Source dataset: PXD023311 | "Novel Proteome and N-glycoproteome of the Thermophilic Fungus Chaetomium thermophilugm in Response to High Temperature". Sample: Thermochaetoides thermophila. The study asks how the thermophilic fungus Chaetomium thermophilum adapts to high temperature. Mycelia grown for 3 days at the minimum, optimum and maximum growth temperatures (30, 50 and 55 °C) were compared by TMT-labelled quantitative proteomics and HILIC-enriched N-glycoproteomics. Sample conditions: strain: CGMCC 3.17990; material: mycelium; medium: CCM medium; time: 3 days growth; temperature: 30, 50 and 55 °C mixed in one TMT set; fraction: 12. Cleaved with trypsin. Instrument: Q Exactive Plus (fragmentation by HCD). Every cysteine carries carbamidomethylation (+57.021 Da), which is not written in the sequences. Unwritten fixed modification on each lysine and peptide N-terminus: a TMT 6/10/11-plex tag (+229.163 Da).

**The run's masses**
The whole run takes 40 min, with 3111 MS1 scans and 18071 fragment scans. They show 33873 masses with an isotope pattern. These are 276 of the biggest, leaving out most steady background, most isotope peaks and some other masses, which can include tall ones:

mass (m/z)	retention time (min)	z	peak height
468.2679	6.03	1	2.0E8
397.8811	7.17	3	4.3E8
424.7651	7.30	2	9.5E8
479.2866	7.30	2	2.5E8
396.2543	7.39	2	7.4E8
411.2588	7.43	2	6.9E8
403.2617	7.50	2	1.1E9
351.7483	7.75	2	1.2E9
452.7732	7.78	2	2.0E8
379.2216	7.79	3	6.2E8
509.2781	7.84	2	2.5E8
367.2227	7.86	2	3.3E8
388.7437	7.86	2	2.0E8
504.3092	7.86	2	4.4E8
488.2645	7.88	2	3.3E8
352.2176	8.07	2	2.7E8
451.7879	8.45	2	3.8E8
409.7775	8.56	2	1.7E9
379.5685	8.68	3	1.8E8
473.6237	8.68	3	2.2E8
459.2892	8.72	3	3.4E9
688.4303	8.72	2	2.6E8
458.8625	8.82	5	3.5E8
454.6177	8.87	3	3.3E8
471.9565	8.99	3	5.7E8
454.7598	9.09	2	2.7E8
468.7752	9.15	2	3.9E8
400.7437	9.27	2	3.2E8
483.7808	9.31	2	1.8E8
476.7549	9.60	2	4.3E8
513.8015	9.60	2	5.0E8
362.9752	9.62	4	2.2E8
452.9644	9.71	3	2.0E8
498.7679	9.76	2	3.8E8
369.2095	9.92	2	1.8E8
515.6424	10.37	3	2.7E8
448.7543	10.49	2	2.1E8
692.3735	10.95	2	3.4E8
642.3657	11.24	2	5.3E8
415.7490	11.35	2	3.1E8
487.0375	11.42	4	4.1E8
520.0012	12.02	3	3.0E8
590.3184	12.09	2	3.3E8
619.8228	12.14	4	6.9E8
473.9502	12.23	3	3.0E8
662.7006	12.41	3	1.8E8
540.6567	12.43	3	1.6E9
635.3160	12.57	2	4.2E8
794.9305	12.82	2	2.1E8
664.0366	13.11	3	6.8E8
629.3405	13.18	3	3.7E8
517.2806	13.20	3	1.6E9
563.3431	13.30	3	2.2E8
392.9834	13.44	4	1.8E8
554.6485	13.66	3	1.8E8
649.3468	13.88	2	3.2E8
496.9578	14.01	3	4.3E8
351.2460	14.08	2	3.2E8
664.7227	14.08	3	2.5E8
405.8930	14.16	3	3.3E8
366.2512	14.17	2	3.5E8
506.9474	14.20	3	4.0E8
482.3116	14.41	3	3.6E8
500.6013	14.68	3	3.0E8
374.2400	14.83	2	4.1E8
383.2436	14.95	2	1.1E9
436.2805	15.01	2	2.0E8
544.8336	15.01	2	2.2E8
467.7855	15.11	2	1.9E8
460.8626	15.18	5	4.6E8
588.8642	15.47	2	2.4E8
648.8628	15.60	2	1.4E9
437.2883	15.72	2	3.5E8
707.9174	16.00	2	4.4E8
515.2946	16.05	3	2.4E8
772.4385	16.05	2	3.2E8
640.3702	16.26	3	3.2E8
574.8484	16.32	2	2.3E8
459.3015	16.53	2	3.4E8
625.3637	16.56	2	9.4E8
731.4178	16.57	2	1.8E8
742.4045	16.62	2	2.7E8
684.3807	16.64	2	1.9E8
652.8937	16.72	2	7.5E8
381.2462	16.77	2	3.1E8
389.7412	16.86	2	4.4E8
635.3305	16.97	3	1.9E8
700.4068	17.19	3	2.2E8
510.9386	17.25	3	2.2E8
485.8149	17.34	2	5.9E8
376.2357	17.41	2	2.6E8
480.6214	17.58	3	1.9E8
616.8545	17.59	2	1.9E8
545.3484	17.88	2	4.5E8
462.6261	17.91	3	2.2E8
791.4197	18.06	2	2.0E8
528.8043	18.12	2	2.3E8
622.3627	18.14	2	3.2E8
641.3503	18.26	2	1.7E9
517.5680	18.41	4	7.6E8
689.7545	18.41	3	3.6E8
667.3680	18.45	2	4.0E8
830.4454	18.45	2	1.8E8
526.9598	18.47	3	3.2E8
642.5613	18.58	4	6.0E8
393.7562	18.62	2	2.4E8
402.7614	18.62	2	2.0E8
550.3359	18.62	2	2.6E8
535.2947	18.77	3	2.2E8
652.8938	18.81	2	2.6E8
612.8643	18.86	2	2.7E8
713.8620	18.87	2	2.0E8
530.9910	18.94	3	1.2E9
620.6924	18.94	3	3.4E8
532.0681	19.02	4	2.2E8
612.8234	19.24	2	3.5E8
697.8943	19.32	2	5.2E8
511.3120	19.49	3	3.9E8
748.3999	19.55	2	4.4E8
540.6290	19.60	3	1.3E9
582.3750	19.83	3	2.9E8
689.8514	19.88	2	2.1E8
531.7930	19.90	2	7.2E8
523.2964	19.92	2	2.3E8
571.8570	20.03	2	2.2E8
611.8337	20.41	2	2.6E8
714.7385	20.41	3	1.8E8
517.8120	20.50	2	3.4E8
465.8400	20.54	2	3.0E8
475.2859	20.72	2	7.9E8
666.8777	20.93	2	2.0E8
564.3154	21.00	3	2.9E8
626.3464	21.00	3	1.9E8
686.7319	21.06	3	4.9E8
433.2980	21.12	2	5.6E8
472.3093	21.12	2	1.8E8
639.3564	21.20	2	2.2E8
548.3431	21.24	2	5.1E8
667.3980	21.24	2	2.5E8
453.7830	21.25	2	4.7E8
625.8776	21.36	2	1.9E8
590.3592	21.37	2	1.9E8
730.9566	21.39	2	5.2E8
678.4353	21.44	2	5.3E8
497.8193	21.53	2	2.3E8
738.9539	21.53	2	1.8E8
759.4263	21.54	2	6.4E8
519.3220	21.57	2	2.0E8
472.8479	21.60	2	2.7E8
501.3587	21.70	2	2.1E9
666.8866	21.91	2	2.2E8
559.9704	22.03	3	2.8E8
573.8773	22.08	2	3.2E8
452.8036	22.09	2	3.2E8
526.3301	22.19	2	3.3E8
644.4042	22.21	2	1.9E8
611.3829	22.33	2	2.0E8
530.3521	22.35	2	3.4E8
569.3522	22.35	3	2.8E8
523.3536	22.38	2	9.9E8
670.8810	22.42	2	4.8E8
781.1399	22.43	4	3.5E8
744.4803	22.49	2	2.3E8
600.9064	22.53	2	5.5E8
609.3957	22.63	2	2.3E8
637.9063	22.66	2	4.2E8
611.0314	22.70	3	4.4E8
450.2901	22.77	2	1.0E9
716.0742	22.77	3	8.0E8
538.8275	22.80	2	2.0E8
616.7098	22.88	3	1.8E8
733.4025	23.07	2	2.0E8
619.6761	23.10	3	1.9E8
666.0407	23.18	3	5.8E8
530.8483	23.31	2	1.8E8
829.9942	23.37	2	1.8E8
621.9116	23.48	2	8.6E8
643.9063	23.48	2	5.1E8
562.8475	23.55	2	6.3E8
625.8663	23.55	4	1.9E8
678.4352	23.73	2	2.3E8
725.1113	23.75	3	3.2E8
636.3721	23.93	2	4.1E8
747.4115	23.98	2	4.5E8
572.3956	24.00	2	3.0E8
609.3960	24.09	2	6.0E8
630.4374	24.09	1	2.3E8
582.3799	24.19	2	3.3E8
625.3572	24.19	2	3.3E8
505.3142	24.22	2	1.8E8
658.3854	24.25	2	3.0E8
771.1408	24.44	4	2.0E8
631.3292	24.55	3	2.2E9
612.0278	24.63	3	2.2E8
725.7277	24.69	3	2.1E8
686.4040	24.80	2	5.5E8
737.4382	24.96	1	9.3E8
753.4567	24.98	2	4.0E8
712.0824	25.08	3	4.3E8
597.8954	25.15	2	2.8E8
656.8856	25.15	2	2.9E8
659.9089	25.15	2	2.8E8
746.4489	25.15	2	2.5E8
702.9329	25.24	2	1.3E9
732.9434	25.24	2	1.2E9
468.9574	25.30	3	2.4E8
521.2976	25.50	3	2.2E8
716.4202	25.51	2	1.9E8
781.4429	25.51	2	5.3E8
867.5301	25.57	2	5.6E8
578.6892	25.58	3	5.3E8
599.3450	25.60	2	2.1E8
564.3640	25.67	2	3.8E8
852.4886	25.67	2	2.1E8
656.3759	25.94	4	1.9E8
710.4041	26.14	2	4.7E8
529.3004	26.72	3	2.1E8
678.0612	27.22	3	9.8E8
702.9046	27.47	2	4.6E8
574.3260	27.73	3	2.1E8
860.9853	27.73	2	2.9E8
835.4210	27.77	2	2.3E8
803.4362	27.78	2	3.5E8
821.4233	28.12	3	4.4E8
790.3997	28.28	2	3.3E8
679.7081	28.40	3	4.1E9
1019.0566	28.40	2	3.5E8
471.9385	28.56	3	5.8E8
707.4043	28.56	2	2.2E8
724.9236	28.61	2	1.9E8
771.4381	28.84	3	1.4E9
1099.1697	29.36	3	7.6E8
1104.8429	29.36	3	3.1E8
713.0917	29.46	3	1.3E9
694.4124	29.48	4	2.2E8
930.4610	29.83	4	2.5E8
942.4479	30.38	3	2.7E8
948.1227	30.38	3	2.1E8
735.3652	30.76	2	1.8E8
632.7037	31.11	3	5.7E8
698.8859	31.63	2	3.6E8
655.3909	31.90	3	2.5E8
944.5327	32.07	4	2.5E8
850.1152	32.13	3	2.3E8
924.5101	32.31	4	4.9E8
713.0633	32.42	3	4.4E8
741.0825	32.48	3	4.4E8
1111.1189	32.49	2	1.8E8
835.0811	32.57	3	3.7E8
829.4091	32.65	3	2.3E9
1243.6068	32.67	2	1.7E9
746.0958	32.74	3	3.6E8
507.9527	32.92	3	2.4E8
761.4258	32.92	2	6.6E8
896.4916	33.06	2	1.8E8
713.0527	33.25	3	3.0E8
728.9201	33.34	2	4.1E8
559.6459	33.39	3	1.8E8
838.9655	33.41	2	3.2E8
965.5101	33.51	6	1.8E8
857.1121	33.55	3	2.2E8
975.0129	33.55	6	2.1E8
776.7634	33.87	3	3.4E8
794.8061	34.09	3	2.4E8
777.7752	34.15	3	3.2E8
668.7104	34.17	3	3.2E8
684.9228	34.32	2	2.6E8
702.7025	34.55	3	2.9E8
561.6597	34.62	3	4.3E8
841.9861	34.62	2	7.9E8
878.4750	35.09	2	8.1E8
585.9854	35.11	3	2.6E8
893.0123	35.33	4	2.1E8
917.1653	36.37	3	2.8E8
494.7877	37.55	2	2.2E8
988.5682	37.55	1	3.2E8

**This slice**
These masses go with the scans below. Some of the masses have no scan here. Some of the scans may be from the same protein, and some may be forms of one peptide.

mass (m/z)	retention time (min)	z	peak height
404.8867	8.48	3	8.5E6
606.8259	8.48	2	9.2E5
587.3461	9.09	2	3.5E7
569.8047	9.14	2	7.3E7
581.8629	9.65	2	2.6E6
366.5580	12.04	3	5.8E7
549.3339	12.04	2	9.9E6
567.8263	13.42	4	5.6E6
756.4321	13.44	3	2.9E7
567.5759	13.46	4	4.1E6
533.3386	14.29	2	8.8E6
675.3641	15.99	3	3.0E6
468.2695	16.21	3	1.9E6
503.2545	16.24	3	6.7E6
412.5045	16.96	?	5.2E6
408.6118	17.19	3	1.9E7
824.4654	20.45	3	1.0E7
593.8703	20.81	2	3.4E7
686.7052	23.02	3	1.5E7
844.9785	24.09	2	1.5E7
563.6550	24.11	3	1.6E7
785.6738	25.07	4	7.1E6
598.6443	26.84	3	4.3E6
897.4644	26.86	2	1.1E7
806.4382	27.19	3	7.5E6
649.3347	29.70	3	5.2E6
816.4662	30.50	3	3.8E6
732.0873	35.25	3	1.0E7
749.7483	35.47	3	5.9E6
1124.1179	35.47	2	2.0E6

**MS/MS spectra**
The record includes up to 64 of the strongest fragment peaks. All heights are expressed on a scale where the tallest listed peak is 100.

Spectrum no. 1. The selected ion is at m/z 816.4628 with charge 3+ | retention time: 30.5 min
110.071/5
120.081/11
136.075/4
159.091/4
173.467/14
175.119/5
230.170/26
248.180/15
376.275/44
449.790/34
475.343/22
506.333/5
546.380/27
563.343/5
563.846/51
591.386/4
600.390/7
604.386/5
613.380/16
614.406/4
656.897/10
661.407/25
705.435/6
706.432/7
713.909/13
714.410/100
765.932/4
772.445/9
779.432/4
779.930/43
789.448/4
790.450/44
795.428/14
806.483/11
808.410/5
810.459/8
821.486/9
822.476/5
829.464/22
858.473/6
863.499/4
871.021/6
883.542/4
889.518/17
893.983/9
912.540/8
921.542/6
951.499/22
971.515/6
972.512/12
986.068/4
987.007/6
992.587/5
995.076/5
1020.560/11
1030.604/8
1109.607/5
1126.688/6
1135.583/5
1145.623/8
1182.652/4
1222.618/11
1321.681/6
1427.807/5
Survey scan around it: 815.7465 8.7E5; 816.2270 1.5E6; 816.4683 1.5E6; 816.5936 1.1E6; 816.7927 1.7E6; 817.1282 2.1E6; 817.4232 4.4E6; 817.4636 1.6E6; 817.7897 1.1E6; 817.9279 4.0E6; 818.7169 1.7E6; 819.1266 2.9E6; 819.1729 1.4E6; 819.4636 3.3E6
Fragment assignments: 230.170 intact tag; 376.275 y1; 449.790 b4^2; 475.343 y2; 506.333 b5^2; 546.380 y3; 563.846 b6^2; 613.380 b7^2; 656.897 b8^2; 661.407 y4; 714.410 b9^2; 772.445 y5-H2O; 779.930 b10^2; 790.450 y5; 810.459 parent-H2O^3; 829.464 b11^2; 889.518 y6; 893.983 b12^2; 951.499 b13^2; 1020.560 y7; 1126.688 b6; 1135.583 y8; 1222.618 y9; 1321.681 y10; 1427.807 b9
First choice: PKVDIDVSDMVEDAVK
Reliability: 99%
From: Integral membrane protein (CTHT_0071310, G0SFL8, Chaetomium thermophilum)

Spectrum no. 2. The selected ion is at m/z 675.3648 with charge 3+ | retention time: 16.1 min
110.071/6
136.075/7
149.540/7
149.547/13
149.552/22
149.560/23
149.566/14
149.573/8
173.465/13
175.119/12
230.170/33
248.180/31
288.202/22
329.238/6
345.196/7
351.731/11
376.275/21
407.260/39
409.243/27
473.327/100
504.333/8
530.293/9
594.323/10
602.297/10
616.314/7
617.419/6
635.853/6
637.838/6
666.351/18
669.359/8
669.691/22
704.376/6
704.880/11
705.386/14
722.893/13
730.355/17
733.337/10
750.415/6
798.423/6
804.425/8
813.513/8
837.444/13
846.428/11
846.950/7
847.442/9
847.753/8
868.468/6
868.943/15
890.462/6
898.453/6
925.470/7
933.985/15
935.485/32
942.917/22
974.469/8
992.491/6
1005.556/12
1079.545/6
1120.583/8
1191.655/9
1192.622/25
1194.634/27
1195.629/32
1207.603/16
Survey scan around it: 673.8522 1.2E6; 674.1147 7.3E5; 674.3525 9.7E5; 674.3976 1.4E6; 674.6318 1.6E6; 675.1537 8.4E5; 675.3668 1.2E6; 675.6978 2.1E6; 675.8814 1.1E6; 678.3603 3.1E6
Fragment assignments: 136.075 immonium Y; 175.119 y1; 230.170 intact tag; 288.202 y2; 351.731 b2^2; 409.243 b3^2; 530.293 b6^2; 594.323 b7^2; 637.838 b8^2; 666.351 b9^2; 669.359 parent-H2O^3; 669.691 parent-NH3^3; 722.893 b10^2; 750.415 y6; 804.425 b11^2; 837.444 y7; 868.943 b12^2; 1079.545 y9; 1207.603 y11
First choice: KDDGANQSGIYELR
Reliability: 99%
From: Ubiquitin carboxyl-terminal hydrolase (CTHT_0011600, G0S0X7, Chaetomium thermophilum)

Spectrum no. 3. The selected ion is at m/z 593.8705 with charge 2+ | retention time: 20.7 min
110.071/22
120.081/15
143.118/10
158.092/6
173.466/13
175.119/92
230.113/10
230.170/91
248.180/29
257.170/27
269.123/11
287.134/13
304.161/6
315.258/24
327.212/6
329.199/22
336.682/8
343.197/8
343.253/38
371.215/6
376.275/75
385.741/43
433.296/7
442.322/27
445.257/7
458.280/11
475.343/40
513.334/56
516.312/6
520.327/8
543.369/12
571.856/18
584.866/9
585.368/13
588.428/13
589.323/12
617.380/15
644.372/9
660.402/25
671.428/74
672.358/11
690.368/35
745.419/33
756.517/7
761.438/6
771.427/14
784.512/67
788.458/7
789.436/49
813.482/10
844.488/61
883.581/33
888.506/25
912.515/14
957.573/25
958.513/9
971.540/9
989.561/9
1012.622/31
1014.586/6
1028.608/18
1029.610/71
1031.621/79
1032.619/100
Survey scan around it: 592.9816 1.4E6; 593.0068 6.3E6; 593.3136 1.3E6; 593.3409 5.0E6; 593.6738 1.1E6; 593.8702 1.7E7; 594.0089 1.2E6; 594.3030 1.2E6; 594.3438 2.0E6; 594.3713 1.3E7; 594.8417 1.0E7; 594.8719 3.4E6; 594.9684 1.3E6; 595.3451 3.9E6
Fragment assignments: 158.092 y1-NH3; 175.119 y1; 230.170 intact tag; 287.134 y2-NH3; 304.161 y2; 315.258 a1; 343.197 int TQI; 343.253 b1; 442.322 b2; 516.312 y4; 543.369 b3; 584.866 parent-H2O^2; 644.372 y5; 671.428 b4; 745.419 y6; 756.517 a5; 784.512 b5; 844.488 y7; 883.581 b6; 1012.622 b7
First choice: LVTQIVER
Reliability: 99%
From: FAD dependent oxidoreductase domain-containing protein (CTHT_0051260, G0SDC2, Chaetomium thermophilum)

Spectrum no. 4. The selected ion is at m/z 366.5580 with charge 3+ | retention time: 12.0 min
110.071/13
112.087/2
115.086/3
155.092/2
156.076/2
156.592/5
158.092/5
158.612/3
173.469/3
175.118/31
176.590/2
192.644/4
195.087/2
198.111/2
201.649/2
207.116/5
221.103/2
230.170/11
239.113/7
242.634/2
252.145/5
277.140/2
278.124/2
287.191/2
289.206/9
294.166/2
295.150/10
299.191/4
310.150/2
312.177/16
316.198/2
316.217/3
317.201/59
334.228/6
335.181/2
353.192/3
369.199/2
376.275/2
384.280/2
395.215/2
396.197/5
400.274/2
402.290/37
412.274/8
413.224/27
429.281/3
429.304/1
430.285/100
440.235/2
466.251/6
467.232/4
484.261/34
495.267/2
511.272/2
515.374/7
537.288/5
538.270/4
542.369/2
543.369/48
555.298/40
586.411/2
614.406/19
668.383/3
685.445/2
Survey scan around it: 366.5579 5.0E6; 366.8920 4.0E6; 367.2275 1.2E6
Fragment assignments: 110.071 immonium H; 112.087 immonium R-NH3; 156.592 y2^2; 158.092 y1-NH3; 175.118 y1; 198.111 y3-H2O^2; 207.116 y3^2; 221.103 int TH-H2O; 230.170 intact tag; 239.113 int TH; 242.634 y4^2; 289.206 a1; 294.166 y2-H2O; 295.150 y2-NH3; 310.150 int ATH; 312.177 y2; 317.201 b1; 395.215 y3-H2O; 396.197 y3-NH3; 402.290 a2; 412.274 b2-H2O; 413.224 y3; 430.285 b2; 466.251 y4-H2O; 467.232 y4-NH3; 484.261 y4; 515.374 a3; 537.288 y5-H2O; 538.270 y5-NH3; 543.369 b3; 555.298 y5; 586.411 a4; 614.406 b4; 668.383 y6; 685.445 b5
First choice: SILAATHR
Reliability: 99%
From: Proteasome subunit beta (CTHT_0059780, G0SEU9, Chaetomium thermophilum)

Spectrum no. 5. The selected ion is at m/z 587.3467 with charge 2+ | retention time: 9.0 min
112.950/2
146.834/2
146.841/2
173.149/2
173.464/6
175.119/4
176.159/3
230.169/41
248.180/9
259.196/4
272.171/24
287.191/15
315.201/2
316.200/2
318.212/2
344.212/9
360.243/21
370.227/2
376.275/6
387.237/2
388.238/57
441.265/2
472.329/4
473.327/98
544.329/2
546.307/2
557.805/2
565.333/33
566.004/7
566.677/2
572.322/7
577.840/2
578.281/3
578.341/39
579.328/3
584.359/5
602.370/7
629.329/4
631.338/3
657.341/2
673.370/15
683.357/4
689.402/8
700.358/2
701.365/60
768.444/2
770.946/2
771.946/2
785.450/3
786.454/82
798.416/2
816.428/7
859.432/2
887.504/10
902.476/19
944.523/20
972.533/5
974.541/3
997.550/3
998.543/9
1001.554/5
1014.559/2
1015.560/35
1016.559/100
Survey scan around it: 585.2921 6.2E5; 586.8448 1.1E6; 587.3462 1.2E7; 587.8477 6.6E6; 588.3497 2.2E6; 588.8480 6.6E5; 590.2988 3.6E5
Fragment assignments: -
First choice: no peptide assigned

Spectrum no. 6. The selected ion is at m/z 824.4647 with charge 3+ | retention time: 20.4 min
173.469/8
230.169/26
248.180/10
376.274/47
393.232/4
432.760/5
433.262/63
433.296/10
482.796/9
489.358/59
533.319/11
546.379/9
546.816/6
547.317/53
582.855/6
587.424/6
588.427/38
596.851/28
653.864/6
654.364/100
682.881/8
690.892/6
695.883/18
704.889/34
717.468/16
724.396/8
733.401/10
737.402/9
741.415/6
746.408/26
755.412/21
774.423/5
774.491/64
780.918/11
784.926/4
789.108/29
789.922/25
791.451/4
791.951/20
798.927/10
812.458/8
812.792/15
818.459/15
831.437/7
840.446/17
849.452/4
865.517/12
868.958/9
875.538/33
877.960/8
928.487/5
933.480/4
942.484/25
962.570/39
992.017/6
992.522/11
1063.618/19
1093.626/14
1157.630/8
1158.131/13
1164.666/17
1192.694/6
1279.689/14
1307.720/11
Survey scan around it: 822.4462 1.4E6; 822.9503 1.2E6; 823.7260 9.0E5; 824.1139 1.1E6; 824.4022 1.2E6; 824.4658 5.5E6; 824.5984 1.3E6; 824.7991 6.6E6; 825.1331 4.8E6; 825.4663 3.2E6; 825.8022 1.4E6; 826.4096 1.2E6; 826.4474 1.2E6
Fragment assignments: 230.169 intact tag; 376.274 y1; 433.262 b3^2; 482.796 b4^2; 489.358 y2; 547.317 b5^2; 587.424 b1; 588.427 y3; 596.851 b6^2; 654.364 b7^2; 695.883 b8-H2O^2; 704.889 b8^2; 717.468 y4; 746.408 b9-H2O^2; 755.412 b9^2; 774.491 y5; 789.922 b10-H2O^2; 798.927 b10^2; 818.459 parent-H2O^3; 840.446 b11-H2O^2; 849.452 b11^2; 865.517 b3; 868.958 b12-H2O^2; 875.538 y6; 877.960 b12^2; 933.480 b13-H2O^2; 942.484 b13^2; 962.570 y7; 992.017 b14^2; 992.522 b14^2 iso1; 1063.618 y8; 1093.626 b5; 1164.666 y9; 1192.694 b6; 1279.689 y10; 1307.720 b7
First choice: KYDVEVDTTSTGEVLK
Reliability: 99%
From: Ubiquitin carboxyl-terminal hydrolase (CTHT_0011600, G0S0X7, Chaetomium thermophilum)

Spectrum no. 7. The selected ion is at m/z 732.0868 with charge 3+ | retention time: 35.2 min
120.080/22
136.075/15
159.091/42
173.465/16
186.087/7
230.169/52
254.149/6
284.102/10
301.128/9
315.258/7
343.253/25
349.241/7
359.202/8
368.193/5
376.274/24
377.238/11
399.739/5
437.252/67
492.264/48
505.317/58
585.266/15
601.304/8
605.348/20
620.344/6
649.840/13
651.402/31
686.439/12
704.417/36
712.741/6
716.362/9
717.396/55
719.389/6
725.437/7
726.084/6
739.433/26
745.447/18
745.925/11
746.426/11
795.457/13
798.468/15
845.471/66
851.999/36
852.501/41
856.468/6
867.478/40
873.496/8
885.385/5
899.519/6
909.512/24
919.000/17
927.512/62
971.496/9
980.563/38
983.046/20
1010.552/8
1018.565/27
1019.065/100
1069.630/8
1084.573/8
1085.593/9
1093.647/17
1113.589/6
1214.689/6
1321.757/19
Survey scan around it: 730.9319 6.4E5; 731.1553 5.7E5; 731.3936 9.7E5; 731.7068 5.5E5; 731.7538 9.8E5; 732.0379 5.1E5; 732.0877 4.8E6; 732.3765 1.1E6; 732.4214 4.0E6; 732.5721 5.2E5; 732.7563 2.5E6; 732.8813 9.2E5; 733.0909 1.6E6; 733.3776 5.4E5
Fragment assignments: 120.080 immonium F; 136.075 immonium Y; 230.169 intact tag; 349.241 a1; 359.202 y4^2; 376.274 y1; 377.238 b1; 437.252 y5^2; 492.264 b2; 505.317 y2; 605.348 b3; 620.344 y3; 704.417 b4; 717.396 y4; 726.084 parent-H2O^3; 739.433 b10^2; 745.925 y10^2; 746.426 y10^2 iso1; 795.457 y11^2; 845.471 b12^2; 851.999 y12^2; 852.501 y12^2 iso1; 856.468 y5-NH3; 867.478 b5; 873.496 y5; 909.512 y13^2; 971.496 y6-NH3; 980.563 b6; 1084.573 y7-NH3; 1093.647 b7; 1214.689 y8; 1321.757 b9
First choice: FDLVYLILDRPDEK
Reliability: 99%
From: DNA replication licensing factor MCM4 (CTHT_0057150, G0SCG6, Chaetomium thermophilum)

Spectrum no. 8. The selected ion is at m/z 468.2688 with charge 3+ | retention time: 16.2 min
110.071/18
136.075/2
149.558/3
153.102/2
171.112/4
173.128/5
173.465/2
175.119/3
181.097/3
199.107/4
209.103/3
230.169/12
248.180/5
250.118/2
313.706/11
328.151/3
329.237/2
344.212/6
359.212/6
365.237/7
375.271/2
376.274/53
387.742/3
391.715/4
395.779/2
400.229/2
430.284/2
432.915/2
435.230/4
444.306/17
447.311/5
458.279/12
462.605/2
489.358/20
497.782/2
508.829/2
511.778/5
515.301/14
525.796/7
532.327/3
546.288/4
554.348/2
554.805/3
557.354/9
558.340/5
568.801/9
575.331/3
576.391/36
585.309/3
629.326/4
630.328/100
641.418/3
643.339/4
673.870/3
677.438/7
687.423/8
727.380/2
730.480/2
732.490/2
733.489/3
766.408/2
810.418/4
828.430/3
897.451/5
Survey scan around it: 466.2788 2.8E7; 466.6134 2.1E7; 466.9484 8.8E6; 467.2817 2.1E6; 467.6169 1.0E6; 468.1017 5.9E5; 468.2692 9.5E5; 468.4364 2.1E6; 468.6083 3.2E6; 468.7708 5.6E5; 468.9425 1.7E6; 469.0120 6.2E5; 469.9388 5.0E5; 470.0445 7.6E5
Fragment assignments: 230.169 intact tag; 344.212 b1; 376.274 y1; 430.284 y2-NH3; 447.311 y2; 554.348 b3; 558.340 y3-H2O; 810.418 b6-NH3
First choice: NPLTDGEAK
Reliability: 45%
Lower-ranked matches: none of these (confidence 55%)
From: Ubiquitin carboxyl-terminal hydrolase (CTHT_0011600, G0S0X7, Chaetomium thermophilum), if the peptide is right

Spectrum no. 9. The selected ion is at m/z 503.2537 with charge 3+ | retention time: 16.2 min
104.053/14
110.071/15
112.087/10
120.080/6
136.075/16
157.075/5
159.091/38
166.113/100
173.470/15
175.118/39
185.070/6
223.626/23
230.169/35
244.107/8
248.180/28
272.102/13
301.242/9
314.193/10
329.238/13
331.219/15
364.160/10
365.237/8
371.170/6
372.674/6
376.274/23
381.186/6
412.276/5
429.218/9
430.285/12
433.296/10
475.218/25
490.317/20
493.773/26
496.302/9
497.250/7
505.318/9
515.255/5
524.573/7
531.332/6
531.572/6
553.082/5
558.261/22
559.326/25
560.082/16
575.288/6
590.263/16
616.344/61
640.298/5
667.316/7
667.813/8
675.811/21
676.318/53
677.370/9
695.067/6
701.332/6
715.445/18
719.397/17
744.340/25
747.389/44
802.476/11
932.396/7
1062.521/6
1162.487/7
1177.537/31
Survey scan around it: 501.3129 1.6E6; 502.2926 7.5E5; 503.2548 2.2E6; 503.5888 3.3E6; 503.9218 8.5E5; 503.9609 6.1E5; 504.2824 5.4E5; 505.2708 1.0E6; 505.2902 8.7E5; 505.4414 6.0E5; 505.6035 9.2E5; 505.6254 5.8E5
Fragment assignments: 104.053 immonium M; 112.087 immonium R-NH3; 159.091 immonium W; 166.113 y2^2; 175.118 y1; 223.626 y3^2; 230.169 intact tag; 301.242 a1; 314.193 y2-NH3; 329.238 b1; 331.219 y2; 372.674 y5-NH3^2; 381.186 y5^2; 412.276 b2-H2O; 429.218 y3-NH3; 430.285 b2; 475.218 y7^2; 497.250 parent-H2O^3; 531.332 a3; 558.261 y4-NH3; 559.326 b3; 575.288 y4; 590.263 y9^2; 616.344 b4; 667.316 b9^2; 667.813 b9^2 iso1; 719.397 a5; 744.340 y5-NH3; 747.389 b5; 932.396 y7-NH3; 1162.487 y9-NH3; 1177.537 b8
First choice: VTEGMWEDRR
Reliability: 99%
From: Small ribosomal subunit protein mS41 (CTHT_0061600, G0SFC9, Chaetomium thermophilum)

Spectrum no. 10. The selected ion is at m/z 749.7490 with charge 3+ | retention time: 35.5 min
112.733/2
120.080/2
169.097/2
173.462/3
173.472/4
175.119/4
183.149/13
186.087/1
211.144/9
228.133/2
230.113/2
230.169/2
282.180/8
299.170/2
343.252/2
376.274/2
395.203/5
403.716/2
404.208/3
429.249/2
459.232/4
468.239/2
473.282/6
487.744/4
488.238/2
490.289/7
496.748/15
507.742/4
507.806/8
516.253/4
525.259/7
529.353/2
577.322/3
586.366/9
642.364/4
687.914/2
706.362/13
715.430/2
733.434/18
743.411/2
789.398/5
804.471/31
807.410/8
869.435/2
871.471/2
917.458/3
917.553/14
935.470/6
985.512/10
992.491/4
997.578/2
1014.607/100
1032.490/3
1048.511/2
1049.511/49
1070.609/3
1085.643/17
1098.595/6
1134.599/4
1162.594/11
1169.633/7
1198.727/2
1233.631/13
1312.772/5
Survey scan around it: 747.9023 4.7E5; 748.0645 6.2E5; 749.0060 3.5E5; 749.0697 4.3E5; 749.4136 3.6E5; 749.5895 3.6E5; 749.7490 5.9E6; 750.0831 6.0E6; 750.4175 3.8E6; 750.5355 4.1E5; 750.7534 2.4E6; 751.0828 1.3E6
Fragment assignments: 120.080 immonium F; 169.097 int AP; 175.119 y1; 183.149 int PL-CO; 186.087 int QG; 211.144 int PL; 228.133 int LN; 230.113 int TQ; 230.169 intact tag; 282.180 int LAP; 299.170 int LNA; 343.252 b1; 429.249 int PLAF; 473.282 y4; 490.289 b2; 507.806 y9^2; 577.322 b3; 586.366 y5; 642.364 b4-CH4SO; 706.362 b4; 733.434 y6; 743.411 b5-CH4SO; 789.398 b5-H2O; 804.471 y7; 807.410 b5; 871.471 b6-CH4SO; 917.458 b6-H2O; 917.553 y8; 935.470 b6; 985.512 b8-CH4SO; 992.491 b7; 997.578 y9-NH3; 1014.607 y9; 1032.490 b8-NH3; 1049.511 b8; 1085.643 y10; 1098.595 b9-CH4SO; 1134.599 a9; 1162.594 b9; 1169.633 b10-CH4SO; 1198.727 y11; 1233.631 b10; 1312.772 y13
First choice: LM[+15.9949]SETQGGLAPLAFLNALR
Reliability: 99%
From: Ubiquitin carboxyl-terminal hydrolase (CTHT_0011600, G0S0X7, Chaetomium thermophilum)

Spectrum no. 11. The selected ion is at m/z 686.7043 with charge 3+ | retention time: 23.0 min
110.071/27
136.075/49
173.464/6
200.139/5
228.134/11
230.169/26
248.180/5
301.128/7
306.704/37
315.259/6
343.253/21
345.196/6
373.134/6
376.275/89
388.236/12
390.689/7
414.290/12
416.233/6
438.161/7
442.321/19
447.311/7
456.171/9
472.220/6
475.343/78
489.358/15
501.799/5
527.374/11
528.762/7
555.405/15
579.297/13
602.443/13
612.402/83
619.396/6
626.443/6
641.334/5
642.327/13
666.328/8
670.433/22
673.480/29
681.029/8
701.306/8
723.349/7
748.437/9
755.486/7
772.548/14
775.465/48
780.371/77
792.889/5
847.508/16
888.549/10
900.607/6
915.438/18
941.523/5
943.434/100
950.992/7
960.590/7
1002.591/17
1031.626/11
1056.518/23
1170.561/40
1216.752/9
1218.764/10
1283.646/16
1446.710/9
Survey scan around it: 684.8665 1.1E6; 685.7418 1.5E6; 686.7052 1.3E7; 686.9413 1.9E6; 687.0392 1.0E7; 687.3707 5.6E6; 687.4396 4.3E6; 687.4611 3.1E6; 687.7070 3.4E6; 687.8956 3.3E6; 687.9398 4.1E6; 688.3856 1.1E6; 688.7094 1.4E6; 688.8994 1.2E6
Fragment assignments: 110.071 immonium H; 136.075 immonium Y; 200.139 int IN-CO; 228.134 int IN; 230.169 intact tag; 301.128 int YH; 306.704 y3^2; 345.196 b1; 376.275 y1; 388.236 y4^2; 416.233 b2; 475.343 y2; 501.799 y6^2; 579.297 b3; 612.402 y3; 666.328 b4; 681.029 parent-NH3^3; 723.349 b5; 775.465 y4; 780.371 b6; 888.549 y5; 915.438 a7; 943.434 b7; 1002.591 y6; 1056.518 b8; 1170.561 b9; 1283.646 b10; 1446.710 b11
First choice: DAYSGGYINLYHVK
Reliability: 99%
From: Proteasome subunit beta (CTHT_0059780, G0SEU9, Chaetomium thermophilum)

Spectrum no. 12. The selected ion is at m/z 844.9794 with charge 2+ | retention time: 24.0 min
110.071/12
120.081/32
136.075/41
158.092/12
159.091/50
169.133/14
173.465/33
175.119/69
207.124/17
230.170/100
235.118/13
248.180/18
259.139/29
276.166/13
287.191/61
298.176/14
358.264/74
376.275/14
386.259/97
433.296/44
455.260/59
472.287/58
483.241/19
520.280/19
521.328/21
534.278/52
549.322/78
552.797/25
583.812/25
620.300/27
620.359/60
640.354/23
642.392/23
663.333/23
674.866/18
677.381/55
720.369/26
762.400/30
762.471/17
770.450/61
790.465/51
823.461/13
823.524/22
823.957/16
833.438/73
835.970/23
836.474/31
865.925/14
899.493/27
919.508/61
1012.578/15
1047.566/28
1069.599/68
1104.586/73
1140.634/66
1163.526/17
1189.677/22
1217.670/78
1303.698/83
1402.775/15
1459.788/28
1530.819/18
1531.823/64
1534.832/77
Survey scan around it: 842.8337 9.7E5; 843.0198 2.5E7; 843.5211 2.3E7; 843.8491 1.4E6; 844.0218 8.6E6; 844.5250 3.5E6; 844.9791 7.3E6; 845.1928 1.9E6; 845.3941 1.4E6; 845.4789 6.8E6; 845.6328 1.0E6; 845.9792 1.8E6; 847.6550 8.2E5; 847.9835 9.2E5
Fragment assignments: 136.075 immonium Y; 158.092 y1-NH3; 175.119 y1; 230.170 intact tag; 259.139 y2-NH3; 276.166 y2; 287.191 b1; 298.176 int PVT; 358.264 a2; 386.259 b2; 455.260 y4-NH3; 472.287 y4; 521.328 a3; 549.322 b3; 620.359 b4; 642.392 y6; 677.381 b5; 762.471 a6; 770.450 y7; 790.465 b6; 835.970 parent-H2O^2; 836.474 parent-H2O^2 iso1; 899.493 y8; 919.508 b7; 1012.578 y9; 1047.566 b8; 1069.599 y10; 1104.586 b9; 1140.634 y11; 1189.677 a10; 1217.670 b10; 1303.698 y12; 1402.775 y13
First choice: GVYAGLEQGLPVTR
Reliability: 99%
From: Multifunctional tryptophan biosynthesis protein (CTHT_0070860, G0SFH6, Chaetomium thermophilum)

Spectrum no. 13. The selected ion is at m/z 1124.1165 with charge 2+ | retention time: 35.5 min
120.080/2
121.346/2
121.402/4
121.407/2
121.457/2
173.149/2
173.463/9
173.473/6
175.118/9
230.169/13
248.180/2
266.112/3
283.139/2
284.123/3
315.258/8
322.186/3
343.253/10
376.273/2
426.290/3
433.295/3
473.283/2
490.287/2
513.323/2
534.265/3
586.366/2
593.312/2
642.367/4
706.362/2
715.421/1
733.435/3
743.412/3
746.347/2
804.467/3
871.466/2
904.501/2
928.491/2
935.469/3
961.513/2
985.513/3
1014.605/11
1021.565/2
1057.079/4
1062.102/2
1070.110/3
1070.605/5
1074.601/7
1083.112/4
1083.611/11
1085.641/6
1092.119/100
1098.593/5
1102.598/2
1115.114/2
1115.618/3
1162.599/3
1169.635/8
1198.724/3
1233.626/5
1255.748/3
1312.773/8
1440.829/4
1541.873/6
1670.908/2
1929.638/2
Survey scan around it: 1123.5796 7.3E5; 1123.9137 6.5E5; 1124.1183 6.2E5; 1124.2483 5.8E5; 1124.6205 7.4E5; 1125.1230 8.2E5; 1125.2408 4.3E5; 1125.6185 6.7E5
The same neutral mass as scan 10, in a different charge state and at about the same time. Recurring here: that scan's y4, y5, y6, y7, y9, y10, y11 and y13.
Fragment assignments: 120.080 immonium F; 175.118 y1; 230.169 intact tag; 315.258 a1; 343.253 b1; 426.290 b2-CH4SO; 473.283 y4; 490.287 b2; 513.323 b3-CH4SO; 586.366 y5; 642.367 b4-CH4SO; 706.362 b4; 733.435 y6; 743.412 b5-CH4SO; 804.467 y7; 871.466 b6-CH4SO; 928.491 b7-CH4SO; 935.469 b6; 985.513 b8-CH4SO; 1014.605 y9; 1085.641 y10; 1092.119 parent-CH4SO^2; 1098.593 b9-CH4SO; 1115.114 parent-H2O^2; 1115.618 parent-NH3^2; 1162.599 b9; 1169.635 b10-CH4SO; 1198.724 y11; 1233.626 b10; 1255.748 y12; 1312.773 y13; 1440.829 y14; 1541.873 y15; 1670.908 y16
First choice: LM[+15.9949]SETQGGLAPLAFLNALR
Reliability: 99%
From: Ubiquitin carboxyl-terminal hydrolase (CTHT_0011600, G0S0X7, Chaetomium thermophilum)

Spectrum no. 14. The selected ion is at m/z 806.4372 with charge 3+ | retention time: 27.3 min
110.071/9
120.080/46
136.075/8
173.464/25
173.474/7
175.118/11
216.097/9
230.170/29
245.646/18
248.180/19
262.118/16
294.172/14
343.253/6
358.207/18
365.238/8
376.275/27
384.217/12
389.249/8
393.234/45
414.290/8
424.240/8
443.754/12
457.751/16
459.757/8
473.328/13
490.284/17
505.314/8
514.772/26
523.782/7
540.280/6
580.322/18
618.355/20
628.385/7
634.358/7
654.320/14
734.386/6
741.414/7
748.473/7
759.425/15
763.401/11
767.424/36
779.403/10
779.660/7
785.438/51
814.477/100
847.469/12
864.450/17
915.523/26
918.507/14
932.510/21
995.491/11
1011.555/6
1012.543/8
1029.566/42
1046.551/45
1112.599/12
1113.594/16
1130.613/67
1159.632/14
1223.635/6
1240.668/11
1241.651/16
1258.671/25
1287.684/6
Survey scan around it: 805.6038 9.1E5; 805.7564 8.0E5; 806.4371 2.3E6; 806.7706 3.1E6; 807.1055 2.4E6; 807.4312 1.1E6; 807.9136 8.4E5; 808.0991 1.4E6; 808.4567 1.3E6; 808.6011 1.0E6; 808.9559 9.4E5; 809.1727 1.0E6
Fragment assignments: 120.080 immonium F; 136.075 immonium Y; 175.118 y1; 216.097 int TN; 230.170 intact tag; 262.118 int FN; 365.238 a1; 389.249 y3; 393.234 b1; 490.284 b2; 540.280 int PPPTF; 618.355 y5; 654.320 int PPPTFN; 767.424 b5-H2O; 785.438 b5; 814.477 y7; 915.523 y8; 932.510 b6; 1011.555 y9-H2O; 1012.543 y9-NH3; 1029.566 y9; 1046.551 b7; 1112.599 y10-H2O; 1113.594 y10-NH3; 1130.613 y10; 1159.632 b8; 1240.668 y11-H2O; 1241.651 y11-NH3; 1258.671 y11; 1287.684 b9
First choice: YPPPTFNLQTNTPVTQLTR
Reliability: 99%
From: FAD dependent oxidoreductase domain-containing protein (CTHT_0051260, G0SDC2, Chaetomium thermophilum)

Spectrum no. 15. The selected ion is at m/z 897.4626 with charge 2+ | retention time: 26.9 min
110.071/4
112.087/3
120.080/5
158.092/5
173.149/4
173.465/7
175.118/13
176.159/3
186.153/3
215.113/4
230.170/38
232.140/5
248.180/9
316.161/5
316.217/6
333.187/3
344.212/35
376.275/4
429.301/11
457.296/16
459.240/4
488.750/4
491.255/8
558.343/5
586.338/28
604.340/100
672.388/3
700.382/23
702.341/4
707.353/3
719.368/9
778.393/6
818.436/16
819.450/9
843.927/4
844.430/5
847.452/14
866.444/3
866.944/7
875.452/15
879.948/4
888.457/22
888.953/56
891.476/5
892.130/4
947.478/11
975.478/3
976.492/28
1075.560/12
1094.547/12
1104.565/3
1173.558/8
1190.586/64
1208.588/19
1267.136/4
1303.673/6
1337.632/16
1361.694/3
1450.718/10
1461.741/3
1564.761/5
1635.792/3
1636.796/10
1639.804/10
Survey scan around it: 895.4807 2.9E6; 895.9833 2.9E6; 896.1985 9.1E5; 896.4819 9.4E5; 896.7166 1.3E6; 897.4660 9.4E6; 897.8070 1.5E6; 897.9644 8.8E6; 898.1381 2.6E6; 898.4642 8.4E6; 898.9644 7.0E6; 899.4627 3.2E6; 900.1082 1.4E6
Fragment assignments: 112.087 immonium R-NH3; 120.080 immonium F; 158.092 y1-NH3; 175.118 y1; 215.113 y2-NH3; 230.170 intact tag; 232.140 y2; 316.161 y3-NH3; 316.217 a1; 333.187 y3; 344.212 b1; 429.301 a2; 457.296 b2; 491.255 y5; 558.343 a3; 586.338 b3; 604.340 y6; 672.388 a4; 700.382 b4; 702.341 y7-NH3; 719.368 y7; 818.436 y8; 819.450 a5; 847.452 b5; 888.457 parent-H2O^2; 888.953 parent-NH3^2; 947.478 y9; 976.492 b6; 1075.560 b7; 1094.547 y10; 1173.558 b8-NH3; 1190.586 b8; 1208.588 y11; 1303.673 b9; 1337.632 y12; 1450.718 y13; 1461.741 b11
First choice: NLENFEVDLGTTGR
Reliability: 99%
From: Multifunctional tryptophan biosynthesis protein (CTHT_0070860, G0SFH6, Chaetomium thermophilum)

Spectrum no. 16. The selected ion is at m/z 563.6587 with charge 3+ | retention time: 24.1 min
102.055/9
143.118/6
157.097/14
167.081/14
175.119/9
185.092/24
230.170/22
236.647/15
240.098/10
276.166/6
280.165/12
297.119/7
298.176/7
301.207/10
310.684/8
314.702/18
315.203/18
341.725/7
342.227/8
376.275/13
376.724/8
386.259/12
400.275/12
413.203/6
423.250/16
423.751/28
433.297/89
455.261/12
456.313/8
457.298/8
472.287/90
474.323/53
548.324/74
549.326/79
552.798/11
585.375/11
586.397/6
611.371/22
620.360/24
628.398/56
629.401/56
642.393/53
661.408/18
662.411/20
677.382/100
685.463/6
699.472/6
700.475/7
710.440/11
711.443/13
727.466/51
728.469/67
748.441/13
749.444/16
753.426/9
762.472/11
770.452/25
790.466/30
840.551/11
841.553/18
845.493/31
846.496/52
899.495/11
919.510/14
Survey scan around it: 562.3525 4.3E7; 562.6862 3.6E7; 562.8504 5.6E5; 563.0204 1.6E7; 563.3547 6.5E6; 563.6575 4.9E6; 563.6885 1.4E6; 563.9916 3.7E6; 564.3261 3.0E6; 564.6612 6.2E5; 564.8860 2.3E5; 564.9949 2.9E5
The same neutral mass as scan 12, at another charge and at about the same time. Recurring here: that scan's b6, b7, y1, y2, y4, y6, y7 and y8.
Fragment assignments: 102.055 immonium E; 175.119 y1; 230.170 intact tag; 236.647 y4^2; 276.166 y2; 280.165 int PVT-H2O; 298.176 int PVT; 376.724 y7-H2O^2; 386.259 b2; 455.261 y4-NH3; 472.287 y4; 549.326 b3; 585.375 y5; 620.360 b4; 642.393 y6; 677.382 b5; 753.426 y7-NH3; 762.472 a6; 770.452 y7; 790.466 b6; 899.495 y8; 919.510 b7
First choice: GVYAGLEQGLPVTR
Reliability: 90%
From: Multifunctional tryptophan biosynthesis protein (CTHT_0070860, G0SFH6, Chaetomium thermophilum)

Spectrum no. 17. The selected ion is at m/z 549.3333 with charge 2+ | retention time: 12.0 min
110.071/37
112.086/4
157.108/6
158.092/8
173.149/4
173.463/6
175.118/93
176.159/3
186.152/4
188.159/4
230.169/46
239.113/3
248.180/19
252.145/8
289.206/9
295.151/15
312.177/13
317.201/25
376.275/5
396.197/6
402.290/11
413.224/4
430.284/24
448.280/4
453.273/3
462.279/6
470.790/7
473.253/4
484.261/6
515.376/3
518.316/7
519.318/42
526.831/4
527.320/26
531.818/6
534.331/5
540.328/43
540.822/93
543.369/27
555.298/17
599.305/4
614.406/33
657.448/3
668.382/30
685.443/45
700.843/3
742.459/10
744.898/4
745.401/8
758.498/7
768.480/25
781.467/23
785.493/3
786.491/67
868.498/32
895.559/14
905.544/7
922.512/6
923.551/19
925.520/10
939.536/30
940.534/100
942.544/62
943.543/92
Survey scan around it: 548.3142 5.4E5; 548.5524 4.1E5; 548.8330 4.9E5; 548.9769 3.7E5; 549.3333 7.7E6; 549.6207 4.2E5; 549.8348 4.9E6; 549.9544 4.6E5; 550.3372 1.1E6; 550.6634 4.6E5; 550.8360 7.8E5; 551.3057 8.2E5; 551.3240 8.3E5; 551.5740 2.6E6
The same neutral mass as scan 4, at another charge and at about the same time. Recurring here: scan 4's b4, b5, y1, y2, y3, y4, y5 and y6.
Fragment assignments: 110.071 immonium H; 112.086 immonium R-NH3; 157.108 y1-H2O; 158.092 y1-NH3; 175.118 y1; 230.169 intact tag; 239.113 int TH; 289.206 a1; 295.151 y2-NH3; 312.177 y2; 317.201 b1; 396.197 y3-NH3; 402.290 a2; 413.224 y3; 430.284 b2; 453.273 b7-H2O^2; 462.279 b7^2; 484.261 y4; 515.376 a3; 540.328 parent-H2O^2; 540.822 parent-NH3^2; 543.369 b3; 555.298 y5; 614.406 b4; 657.448 a5; 668.382 y6; 685.443 b5; 758.498 a6; 768.480 b6-H2O; 781.467 y7; 786.491 b6; 895.559 a7; 905.544 b7-H2O; 923.551 b7
First choice: SILAATHR
Reliability: 99%
From: Proteasome subunit beta (CTHT_0059780, G0SEU9, Chaetomium thermophilum)

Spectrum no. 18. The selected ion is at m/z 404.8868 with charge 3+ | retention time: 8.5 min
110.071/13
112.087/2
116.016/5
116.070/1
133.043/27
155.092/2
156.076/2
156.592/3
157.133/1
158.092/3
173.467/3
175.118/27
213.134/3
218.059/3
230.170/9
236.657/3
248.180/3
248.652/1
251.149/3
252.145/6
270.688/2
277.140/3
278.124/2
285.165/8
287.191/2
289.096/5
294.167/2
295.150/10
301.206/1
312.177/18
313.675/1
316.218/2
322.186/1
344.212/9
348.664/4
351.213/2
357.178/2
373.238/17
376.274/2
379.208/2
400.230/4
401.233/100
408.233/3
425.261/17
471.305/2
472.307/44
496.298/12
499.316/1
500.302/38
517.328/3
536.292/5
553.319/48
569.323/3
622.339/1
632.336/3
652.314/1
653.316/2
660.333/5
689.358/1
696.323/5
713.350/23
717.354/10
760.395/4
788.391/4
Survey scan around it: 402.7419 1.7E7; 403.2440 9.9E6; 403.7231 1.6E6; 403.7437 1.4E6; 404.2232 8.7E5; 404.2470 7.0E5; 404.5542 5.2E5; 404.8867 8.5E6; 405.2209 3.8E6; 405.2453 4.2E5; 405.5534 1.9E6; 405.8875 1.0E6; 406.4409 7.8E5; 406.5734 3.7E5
Fragment assignments: 110.071 immonium H; 112.087 immonium R-NH3; 133.043 immonium C(cam); 156.592 y2^2; 158.092 y1-NH3; 175.118 y1; 213.134 y3^2; 218.059 int CG; 230.170 intact tag; 248.652 y4^2; 251.149 int IH; 287.191 b1; 289.096 int CGA; 294.167 y2-H2O; 295.150 y2-NH3; 312.177 y2; 316.218 a2; 322.186 int AIH; 344.212 b2; 348.664 y6-NH3^2; 357.178 y6^2; 373.238 a3; 379.208 int GAIH; 401.233 b3; 408.233 y3-NH3; 425.261 y3; 472.307 a4; 496.298 y4; 500.302 b4; 536.292 y5-NH3; 553.319 y5; 632.336 a5; 660.333 b5; 689.358 a6; 696.323 y6-NH3; 713.350 y6; 717.354 b6; 760.395 a7; 788.391 b7
First choice: GGGVCGAIHR
Reliability: 99%
From: Macro domain-containing protein (CTHT_0030920, G0S469, Chaetomium thermophilum)

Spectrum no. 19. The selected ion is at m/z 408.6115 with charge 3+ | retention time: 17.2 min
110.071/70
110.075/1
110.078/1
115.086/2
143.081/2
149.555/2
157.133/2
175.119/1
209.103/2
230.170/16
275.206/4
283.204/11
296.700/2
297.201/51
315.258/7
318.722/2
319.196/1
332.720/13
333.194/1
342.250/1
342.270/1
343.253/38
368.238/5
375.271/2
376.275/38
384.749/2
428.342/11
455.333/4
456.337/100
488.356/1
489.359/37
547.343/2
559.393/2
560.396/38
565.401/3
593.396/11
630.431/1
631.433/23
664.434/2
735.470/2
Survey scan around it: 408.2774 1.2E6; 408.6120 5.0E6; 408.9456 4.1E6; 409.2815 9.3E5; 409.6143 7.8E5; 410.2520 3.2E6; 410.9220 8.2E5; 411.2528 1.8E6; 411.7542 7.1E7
Fragment assignments: 110.071 immonium H; 115.086 int AA-CO; 143.081 int AA; 209.103 int HA; 230.170 intact tag; 297.201 b3^2; 315.258 a1; 332.720 b4^2; 343.253 b1; 368.238 b5^2; 376.275 y1; 384.749 y5^2; 428.342 a2; 456.337 b2; 489.359 y2; 560.396 y3; 565.401 a3; 593.396 b3; 631.433 y4; 664.434 b4; 735.470 b5
First choice: LIHAALK
Reliability: 99%
From: DNA replication licensing factor MCM4 (CTHT_0057150, G0SCG6, Chaetomium thermophilum)

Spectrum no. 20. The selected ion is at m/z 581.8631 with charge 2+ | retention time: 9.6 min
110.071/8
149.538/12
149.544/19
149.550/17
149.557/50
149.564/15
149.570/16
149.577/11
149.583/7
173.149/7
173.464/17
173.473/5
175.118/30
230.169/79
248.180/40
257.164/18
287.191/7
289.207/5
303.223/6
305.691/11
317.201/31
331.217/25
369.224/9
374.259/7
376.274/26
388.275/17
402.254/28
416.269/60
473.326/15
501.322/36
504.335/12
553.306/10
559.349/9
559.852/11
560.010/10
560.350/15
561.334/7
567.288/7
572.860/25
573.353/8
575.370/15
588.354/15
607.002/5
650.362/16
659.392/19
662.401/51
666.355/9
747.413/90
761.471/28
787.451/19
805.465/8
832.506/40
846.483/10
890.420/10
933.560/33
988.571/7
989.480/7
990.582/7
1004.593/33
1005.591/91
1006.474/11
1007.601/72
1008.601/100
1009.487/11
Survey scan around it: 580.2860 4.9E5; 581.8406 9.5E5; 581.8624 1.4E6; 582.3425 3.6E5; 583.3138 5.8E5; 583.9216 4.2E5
Fragment assignments: 230.169 intact tag; 303.223 a1; 331.217 b1; 374.259 a2; 376.274 y1; 402.254 b2; 473.326 a3; 501.322 b3; 504.335 y2; 572.860 parent-H2O^2; 573.353 parent-NH3^2; 575.370 y3; 588.354 b4; 659.392 b5; 662.401 y4; 761.471 y5; 787.451 b6; 832.506 y6
First choice: TAVSAQK
Reliability: 99%
From: Multifunctional tryptophan biosynthesis protein (CTHT_0070860, G0SFH6, Chaetomium thermophilum)

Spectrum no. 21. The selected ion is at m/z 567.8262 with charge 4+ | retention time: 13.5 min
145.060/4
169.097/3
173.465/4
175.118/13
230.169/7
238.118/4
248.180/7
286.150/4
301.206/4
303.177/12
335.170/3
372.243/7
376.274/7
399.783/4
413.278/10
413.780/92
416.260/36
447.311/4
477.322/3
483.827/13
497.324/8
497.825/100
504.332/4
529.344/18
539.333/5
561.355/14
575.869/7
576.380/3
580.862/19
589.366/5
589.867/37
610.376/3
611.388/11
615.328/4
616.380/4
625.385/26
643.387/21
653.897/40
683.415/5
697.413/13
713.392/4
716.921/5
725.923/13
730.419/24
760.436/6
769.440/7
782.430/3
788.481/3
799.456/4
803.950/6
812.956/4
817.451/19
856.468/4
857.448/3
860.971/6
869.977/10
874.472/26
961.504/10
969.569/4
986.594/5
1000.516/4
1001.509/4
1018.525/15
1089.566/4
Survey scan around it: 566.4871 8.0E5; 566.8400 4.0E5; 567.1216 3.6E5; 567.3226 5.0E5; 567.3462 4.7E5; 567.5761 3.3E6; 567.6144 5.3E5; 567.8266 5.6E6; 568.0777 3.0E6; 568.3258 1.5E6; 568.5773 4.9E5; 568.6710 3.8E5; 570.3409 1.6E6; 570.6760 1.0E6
Fragment assignments: 145.060 int GS; 169.097 int AP; 175.118 y1; 230.169 intact tag; 286.150 y2-NH3; 301.206 b1; 303.177 y2; 372.243 b2; 413.780 b4^2; 416.260 y3; 497.825 b6^2; 529.344 y4; 580.862 b8-H2O^2; 589.867 b8^2; 616.380 b9-H2O^2; 625.385 b9^2; 643.387 y5; 653.897 b10^2; 697.413 b11^2; 713.392 y6-NH3; 716.921 b12-H2O^2; 725.923 b12^2; 730.419 y6; 760.436 b13-H2O^2; 769.440 b13^2; 803.950 b14-H2O^2; 812.956 b14^2; 817.451 y7; 856.468 y8-H2O; 857.448 y8-NH3; 860.971 b15-H2O^2; 869.977 b15^2; 874.472 y8; 961.504 y9; 1000.516 y10-H2O; 1018.525 y10; 1089.566 y11
First choice: AAPKPAPSAGSGSSNILQR picked at isotope +1
Reliability: 99%
From: Multifunctional tryptophan biosynthesis protein (CTHT_0070860, G0SFH6, Chaetomium thermophilum)

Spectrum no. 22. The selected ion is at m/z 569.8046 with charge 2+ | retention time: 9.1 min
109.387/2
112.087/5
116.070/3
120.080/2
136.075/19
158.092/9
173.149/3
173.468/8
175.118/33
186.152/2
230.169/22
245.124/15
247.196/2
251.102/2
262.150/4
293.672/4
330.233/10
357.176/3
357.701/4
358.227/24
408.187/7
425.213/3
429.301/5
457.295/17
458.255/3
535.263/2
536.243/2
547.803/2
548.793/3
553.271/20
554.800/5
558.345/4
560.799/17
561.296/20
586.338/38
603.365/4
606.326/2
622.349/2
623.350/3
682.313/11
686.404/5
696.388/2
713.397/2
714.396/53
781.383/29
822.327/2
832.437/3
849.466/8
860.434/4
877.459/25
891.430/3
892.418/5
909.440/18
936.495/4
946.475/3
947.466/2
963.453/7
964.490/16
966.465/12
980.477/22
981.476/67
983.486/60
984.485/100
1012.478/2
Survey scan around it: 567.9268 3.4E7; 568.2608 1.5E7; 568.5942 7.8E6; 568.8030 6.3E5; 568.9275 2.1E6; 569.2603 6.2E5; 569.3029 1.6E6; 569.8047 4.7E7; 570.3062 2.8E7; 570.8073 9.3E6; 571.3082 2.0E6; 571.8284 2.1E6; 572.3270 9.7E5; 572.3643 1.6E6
Fragment assignments: 112.087 immonium R-NH3; 136.075 immonium Y; 158.092 y1-NH3; 175.118 y1; 230.169 intact tag; 245.124 y2-NH3; 251.102 int YS; 262.150 y2; 330.233 a1; 357.176 int VEQ; 358.227 b1; 408.187 y3-NH3; 425.213 y3; 429.301 a2; 457.295 b2; 535.263 y4-H2O; 536.243 y4-NH3; 553.271 y4; 558.345 a3; 560.799 parent-H2O^2; 561.296 parent-NH3^2; 586.338 b3; 682.313 y5; 686.404 a4; 696.388 b4-H2O; 714.396 b4; 781.383 y6; 849.466 a5; 860.434 b5-NH3; 877.459 b5; 936.495 a6; 946.475 b6-H2O; 947.466 b6-NH3; 964.490 b6
First choice: QVEQYSR
Reliability: 99%
From: Eukaryotic translation initiation factor 3 subunit H (CTHT_0031570, G0S4M8, Chaetomium thermophilum)

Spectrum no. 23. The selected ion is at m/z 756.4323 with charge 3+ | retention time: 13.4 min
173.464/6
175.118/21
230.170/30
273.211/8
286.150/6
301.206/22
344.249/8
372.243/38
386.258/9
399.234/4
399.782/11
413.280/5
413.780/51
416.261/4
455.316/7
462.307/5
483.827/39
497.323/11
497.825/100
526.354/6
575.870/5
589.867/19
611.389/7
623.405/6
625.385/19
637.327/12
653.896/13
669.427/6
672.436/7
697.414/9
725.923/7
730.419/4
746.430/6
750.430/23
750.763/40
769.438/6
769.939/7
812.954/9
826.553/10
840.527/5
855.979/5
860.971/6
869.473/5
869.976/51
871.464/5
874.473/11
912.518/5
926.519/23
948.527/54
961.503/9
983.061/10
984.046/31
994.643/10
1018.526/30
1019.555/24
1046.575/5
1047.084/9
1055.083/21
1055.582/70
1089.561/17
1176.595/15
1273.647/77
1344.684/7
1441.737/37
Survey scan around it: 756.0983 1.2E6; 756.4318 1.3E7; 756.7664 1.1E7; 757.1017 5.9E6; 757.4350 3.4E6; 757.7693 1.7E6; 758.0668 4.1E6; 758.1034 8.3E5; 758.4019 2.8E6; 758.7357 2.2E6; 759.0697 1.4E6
Fragment assignments: 175.118 y1; 230.170 intact tag; 273.211 a1; 286.150 y2-NH3; 301.206 b1; 344.249 a2; 372.243 b2; 399.234 y3-NH3; 413.780 b4^2; 416.261 y3; 455.316 int PK; 462.307 b5^2; 497.825 b6^2; 526.354 int APK; 589.867 b8^2; 623.405 int APKP; 625.385 b9^2; 637.327 y13^2; 653.896 b10^2; 697.414 b11^2; 725.923 b12^2; 730.419 y6; 750.430 parent-H2O^3; 750.763 parent-NH3^3; 769.438 b13^2; 769.939 b13^2 iso1; 812.954 b14^2; 826.553 b4; 860.971 b15-H2O^2; 869.976 b15^2; 874.473 y8; 926.519 b16^2; 948.527 y17^2; 961.503 y9; 983.061 b17^2; 984.046 y18^2; 994.643 b6; 1018.526 y10; 1047.084 b18^2; 1089.561 y11; 1176.595 y12; 1273.647 y13; 1344.684 y14; 1441.737 y15
First choice: AAPKPAPSAGSGSSNILQR
Reliability: 99%
From: Multifunctional tryptophan biosynthesis protein (CTHT_0070860, G0SFH6, Chaetomium thermophilum)

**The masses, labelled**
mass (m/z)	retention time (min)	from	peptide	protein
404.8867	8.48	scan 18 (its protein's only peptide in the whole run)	GGGVCGAIHR	Macro domain-containing protein (G0S469) (rests on one peptide)
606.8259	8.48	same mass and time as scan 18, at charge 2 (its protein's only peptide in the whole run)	GGGVCGAIHR	Macro domain-containing protein (G0S469) (rests on one peptide)
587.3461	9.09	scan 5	unknown	-
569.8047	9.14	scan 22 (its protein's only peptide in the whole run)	QVEQYSR	Eukaryotic translation initiation factor 3 subunit H (G0S4M8) (rests on one peptide)
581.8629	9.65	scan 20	TAVSAQK	Multifunctional tryptophan biosynthesis protein (G0SFH6)
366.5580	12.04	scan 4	SILAATHR	Proteasome subunit beta (G0SEU9)
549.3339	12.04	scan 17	SILAATHR	Proteasome subunit beta (G0SEU9)
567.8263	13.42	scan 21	AAPKPAPSAGSGSSNILQR picked at isotope +1	Multifunctional tryptophan biosynthesis protein (G0SFH6)
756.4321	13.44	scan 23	AAPKPAPSAGSGSSNILQR	Multifunctional tryptophan biosynthesis protein (G0SFH6)
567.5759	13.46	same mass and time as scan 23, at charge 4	AAPKPAPSAGSGSSNILQR	Multifunctional tryptophan biosynthesis protein (G0SFH6)
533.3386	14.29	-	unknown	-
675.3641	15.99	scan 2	KDDGANQSGIYELR	Ubiquitin carboxyl-terminal hydrolase (G0S0X7)
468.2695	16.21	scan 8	NPLTDGEAK (only a guess)	Ubiquitin carboxyl-terminal hydrolase (G0S0X7), if the peptide is right
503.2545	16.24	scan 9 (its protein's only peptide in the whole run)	VTEGMWEDRR	Small ribosomal subunit protein mS41 (G0SFC9) (rests on one peptide)
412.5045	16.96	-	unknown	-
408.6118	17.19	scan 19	LIHAALK	DNA replication licensing factor MCM4 (G0SCG6)
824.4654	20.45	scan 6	KYDVEVDTTSTGEVLK	Ubiquitin carboxyl-terminal hydrolase (G0S0X7)
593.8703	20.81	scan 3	LVTQIVER	FAD dependent oxidoreductase domain-containing protein (G0SDC2)
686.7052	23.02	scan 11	DAYSGGYINLYHVK	Proteasome subunit beta (G0SEU9)
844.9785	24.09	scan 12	GVYAGLEQGLPVTR	Multifunctional tryptophan biosynthesis protein (G0SFH6)
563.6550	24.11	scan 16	GVYAGLEQGLPVTR	Multifunctional tryptophan biosynthesis protein (G0SFH6)
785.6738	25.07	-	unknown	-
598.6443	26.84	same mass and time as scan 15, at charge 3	NLENFEVDLGTTGR	Multifunctional tryptophan biosynthesis protein (G0SFH6)
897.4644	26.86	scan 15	NLENFEVDLGTTGR	Multifunctional tryptophan biosynthesis protein (G0SFH6)
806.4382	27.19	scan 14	YPPPTFNLQTNTPVTQLTR	FAD dependent oxidoreductase domain-containing protein (G0SDC2)
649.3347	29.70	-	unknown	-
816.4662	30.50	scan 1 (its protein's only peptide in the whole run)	PKVDIDVSDMVEDAVK	Integral membrane protein (G0SFL8) (rests on one peptide)
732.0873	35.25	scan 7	FDLVYLILDRPDEK	DNA replication licensing factor MCM4 (G0SCG6)
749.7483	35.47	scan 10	LM[+15.9949]SETQGGLAPLAFLNALR	Ubiquitin carboxyl-terminal hydrolase (G0S0X7)
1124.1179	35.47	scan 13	LM[+15.9949]SETQGGLAPLAFLNALR	Ubiquitin carboxyl-terminal hydrolase (G0S0X7)

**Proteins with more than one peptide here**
- Scans 2, 6, 10 and 13: 3 peptides of Ubiquitin carboxyl-terminal hydrolase (CTHT_0011600, G0S0X7, Chaetomium thermophilum). These scans cover residues 14-29, 163-181 and 452-465 of its 549 residues. Scan 8 may belong here too.
- Scans 3 and 14: 2 peptides of FAD dependent oxidoreductase domain-containing protein (CTHT_0051260, G0SDC2, Chaetomium thermophilum). These scans cover residues 223-230 and 235-253 of its 531 residues.
- Scans 4, 11 and 17: 2 peptides of Proteasome subunit beta (CTHT_0059780, G0SEU9, Chaetomium thermophilum). These scans cover residues 229-250 of its 283 residues.
- Scans 7 and 19: 2 peptides of DNA replication licensing factor MCM4 (CTHT_0057150, G0SCG6, Chaetomium thermophilum). These scans cover residues 781-794 and 908-914 of its 1017 residues.
- Scans 12, 15, 16, 20, 21 and 23: 4 peptides of Multifunctional tryptophan biosynthesis protein (CTHT_0070860, G0SFH6, Chaetomium thermophilum). These scans cover residues 136-149, 231-249, 256-262 and 443-456 of its 775 residues.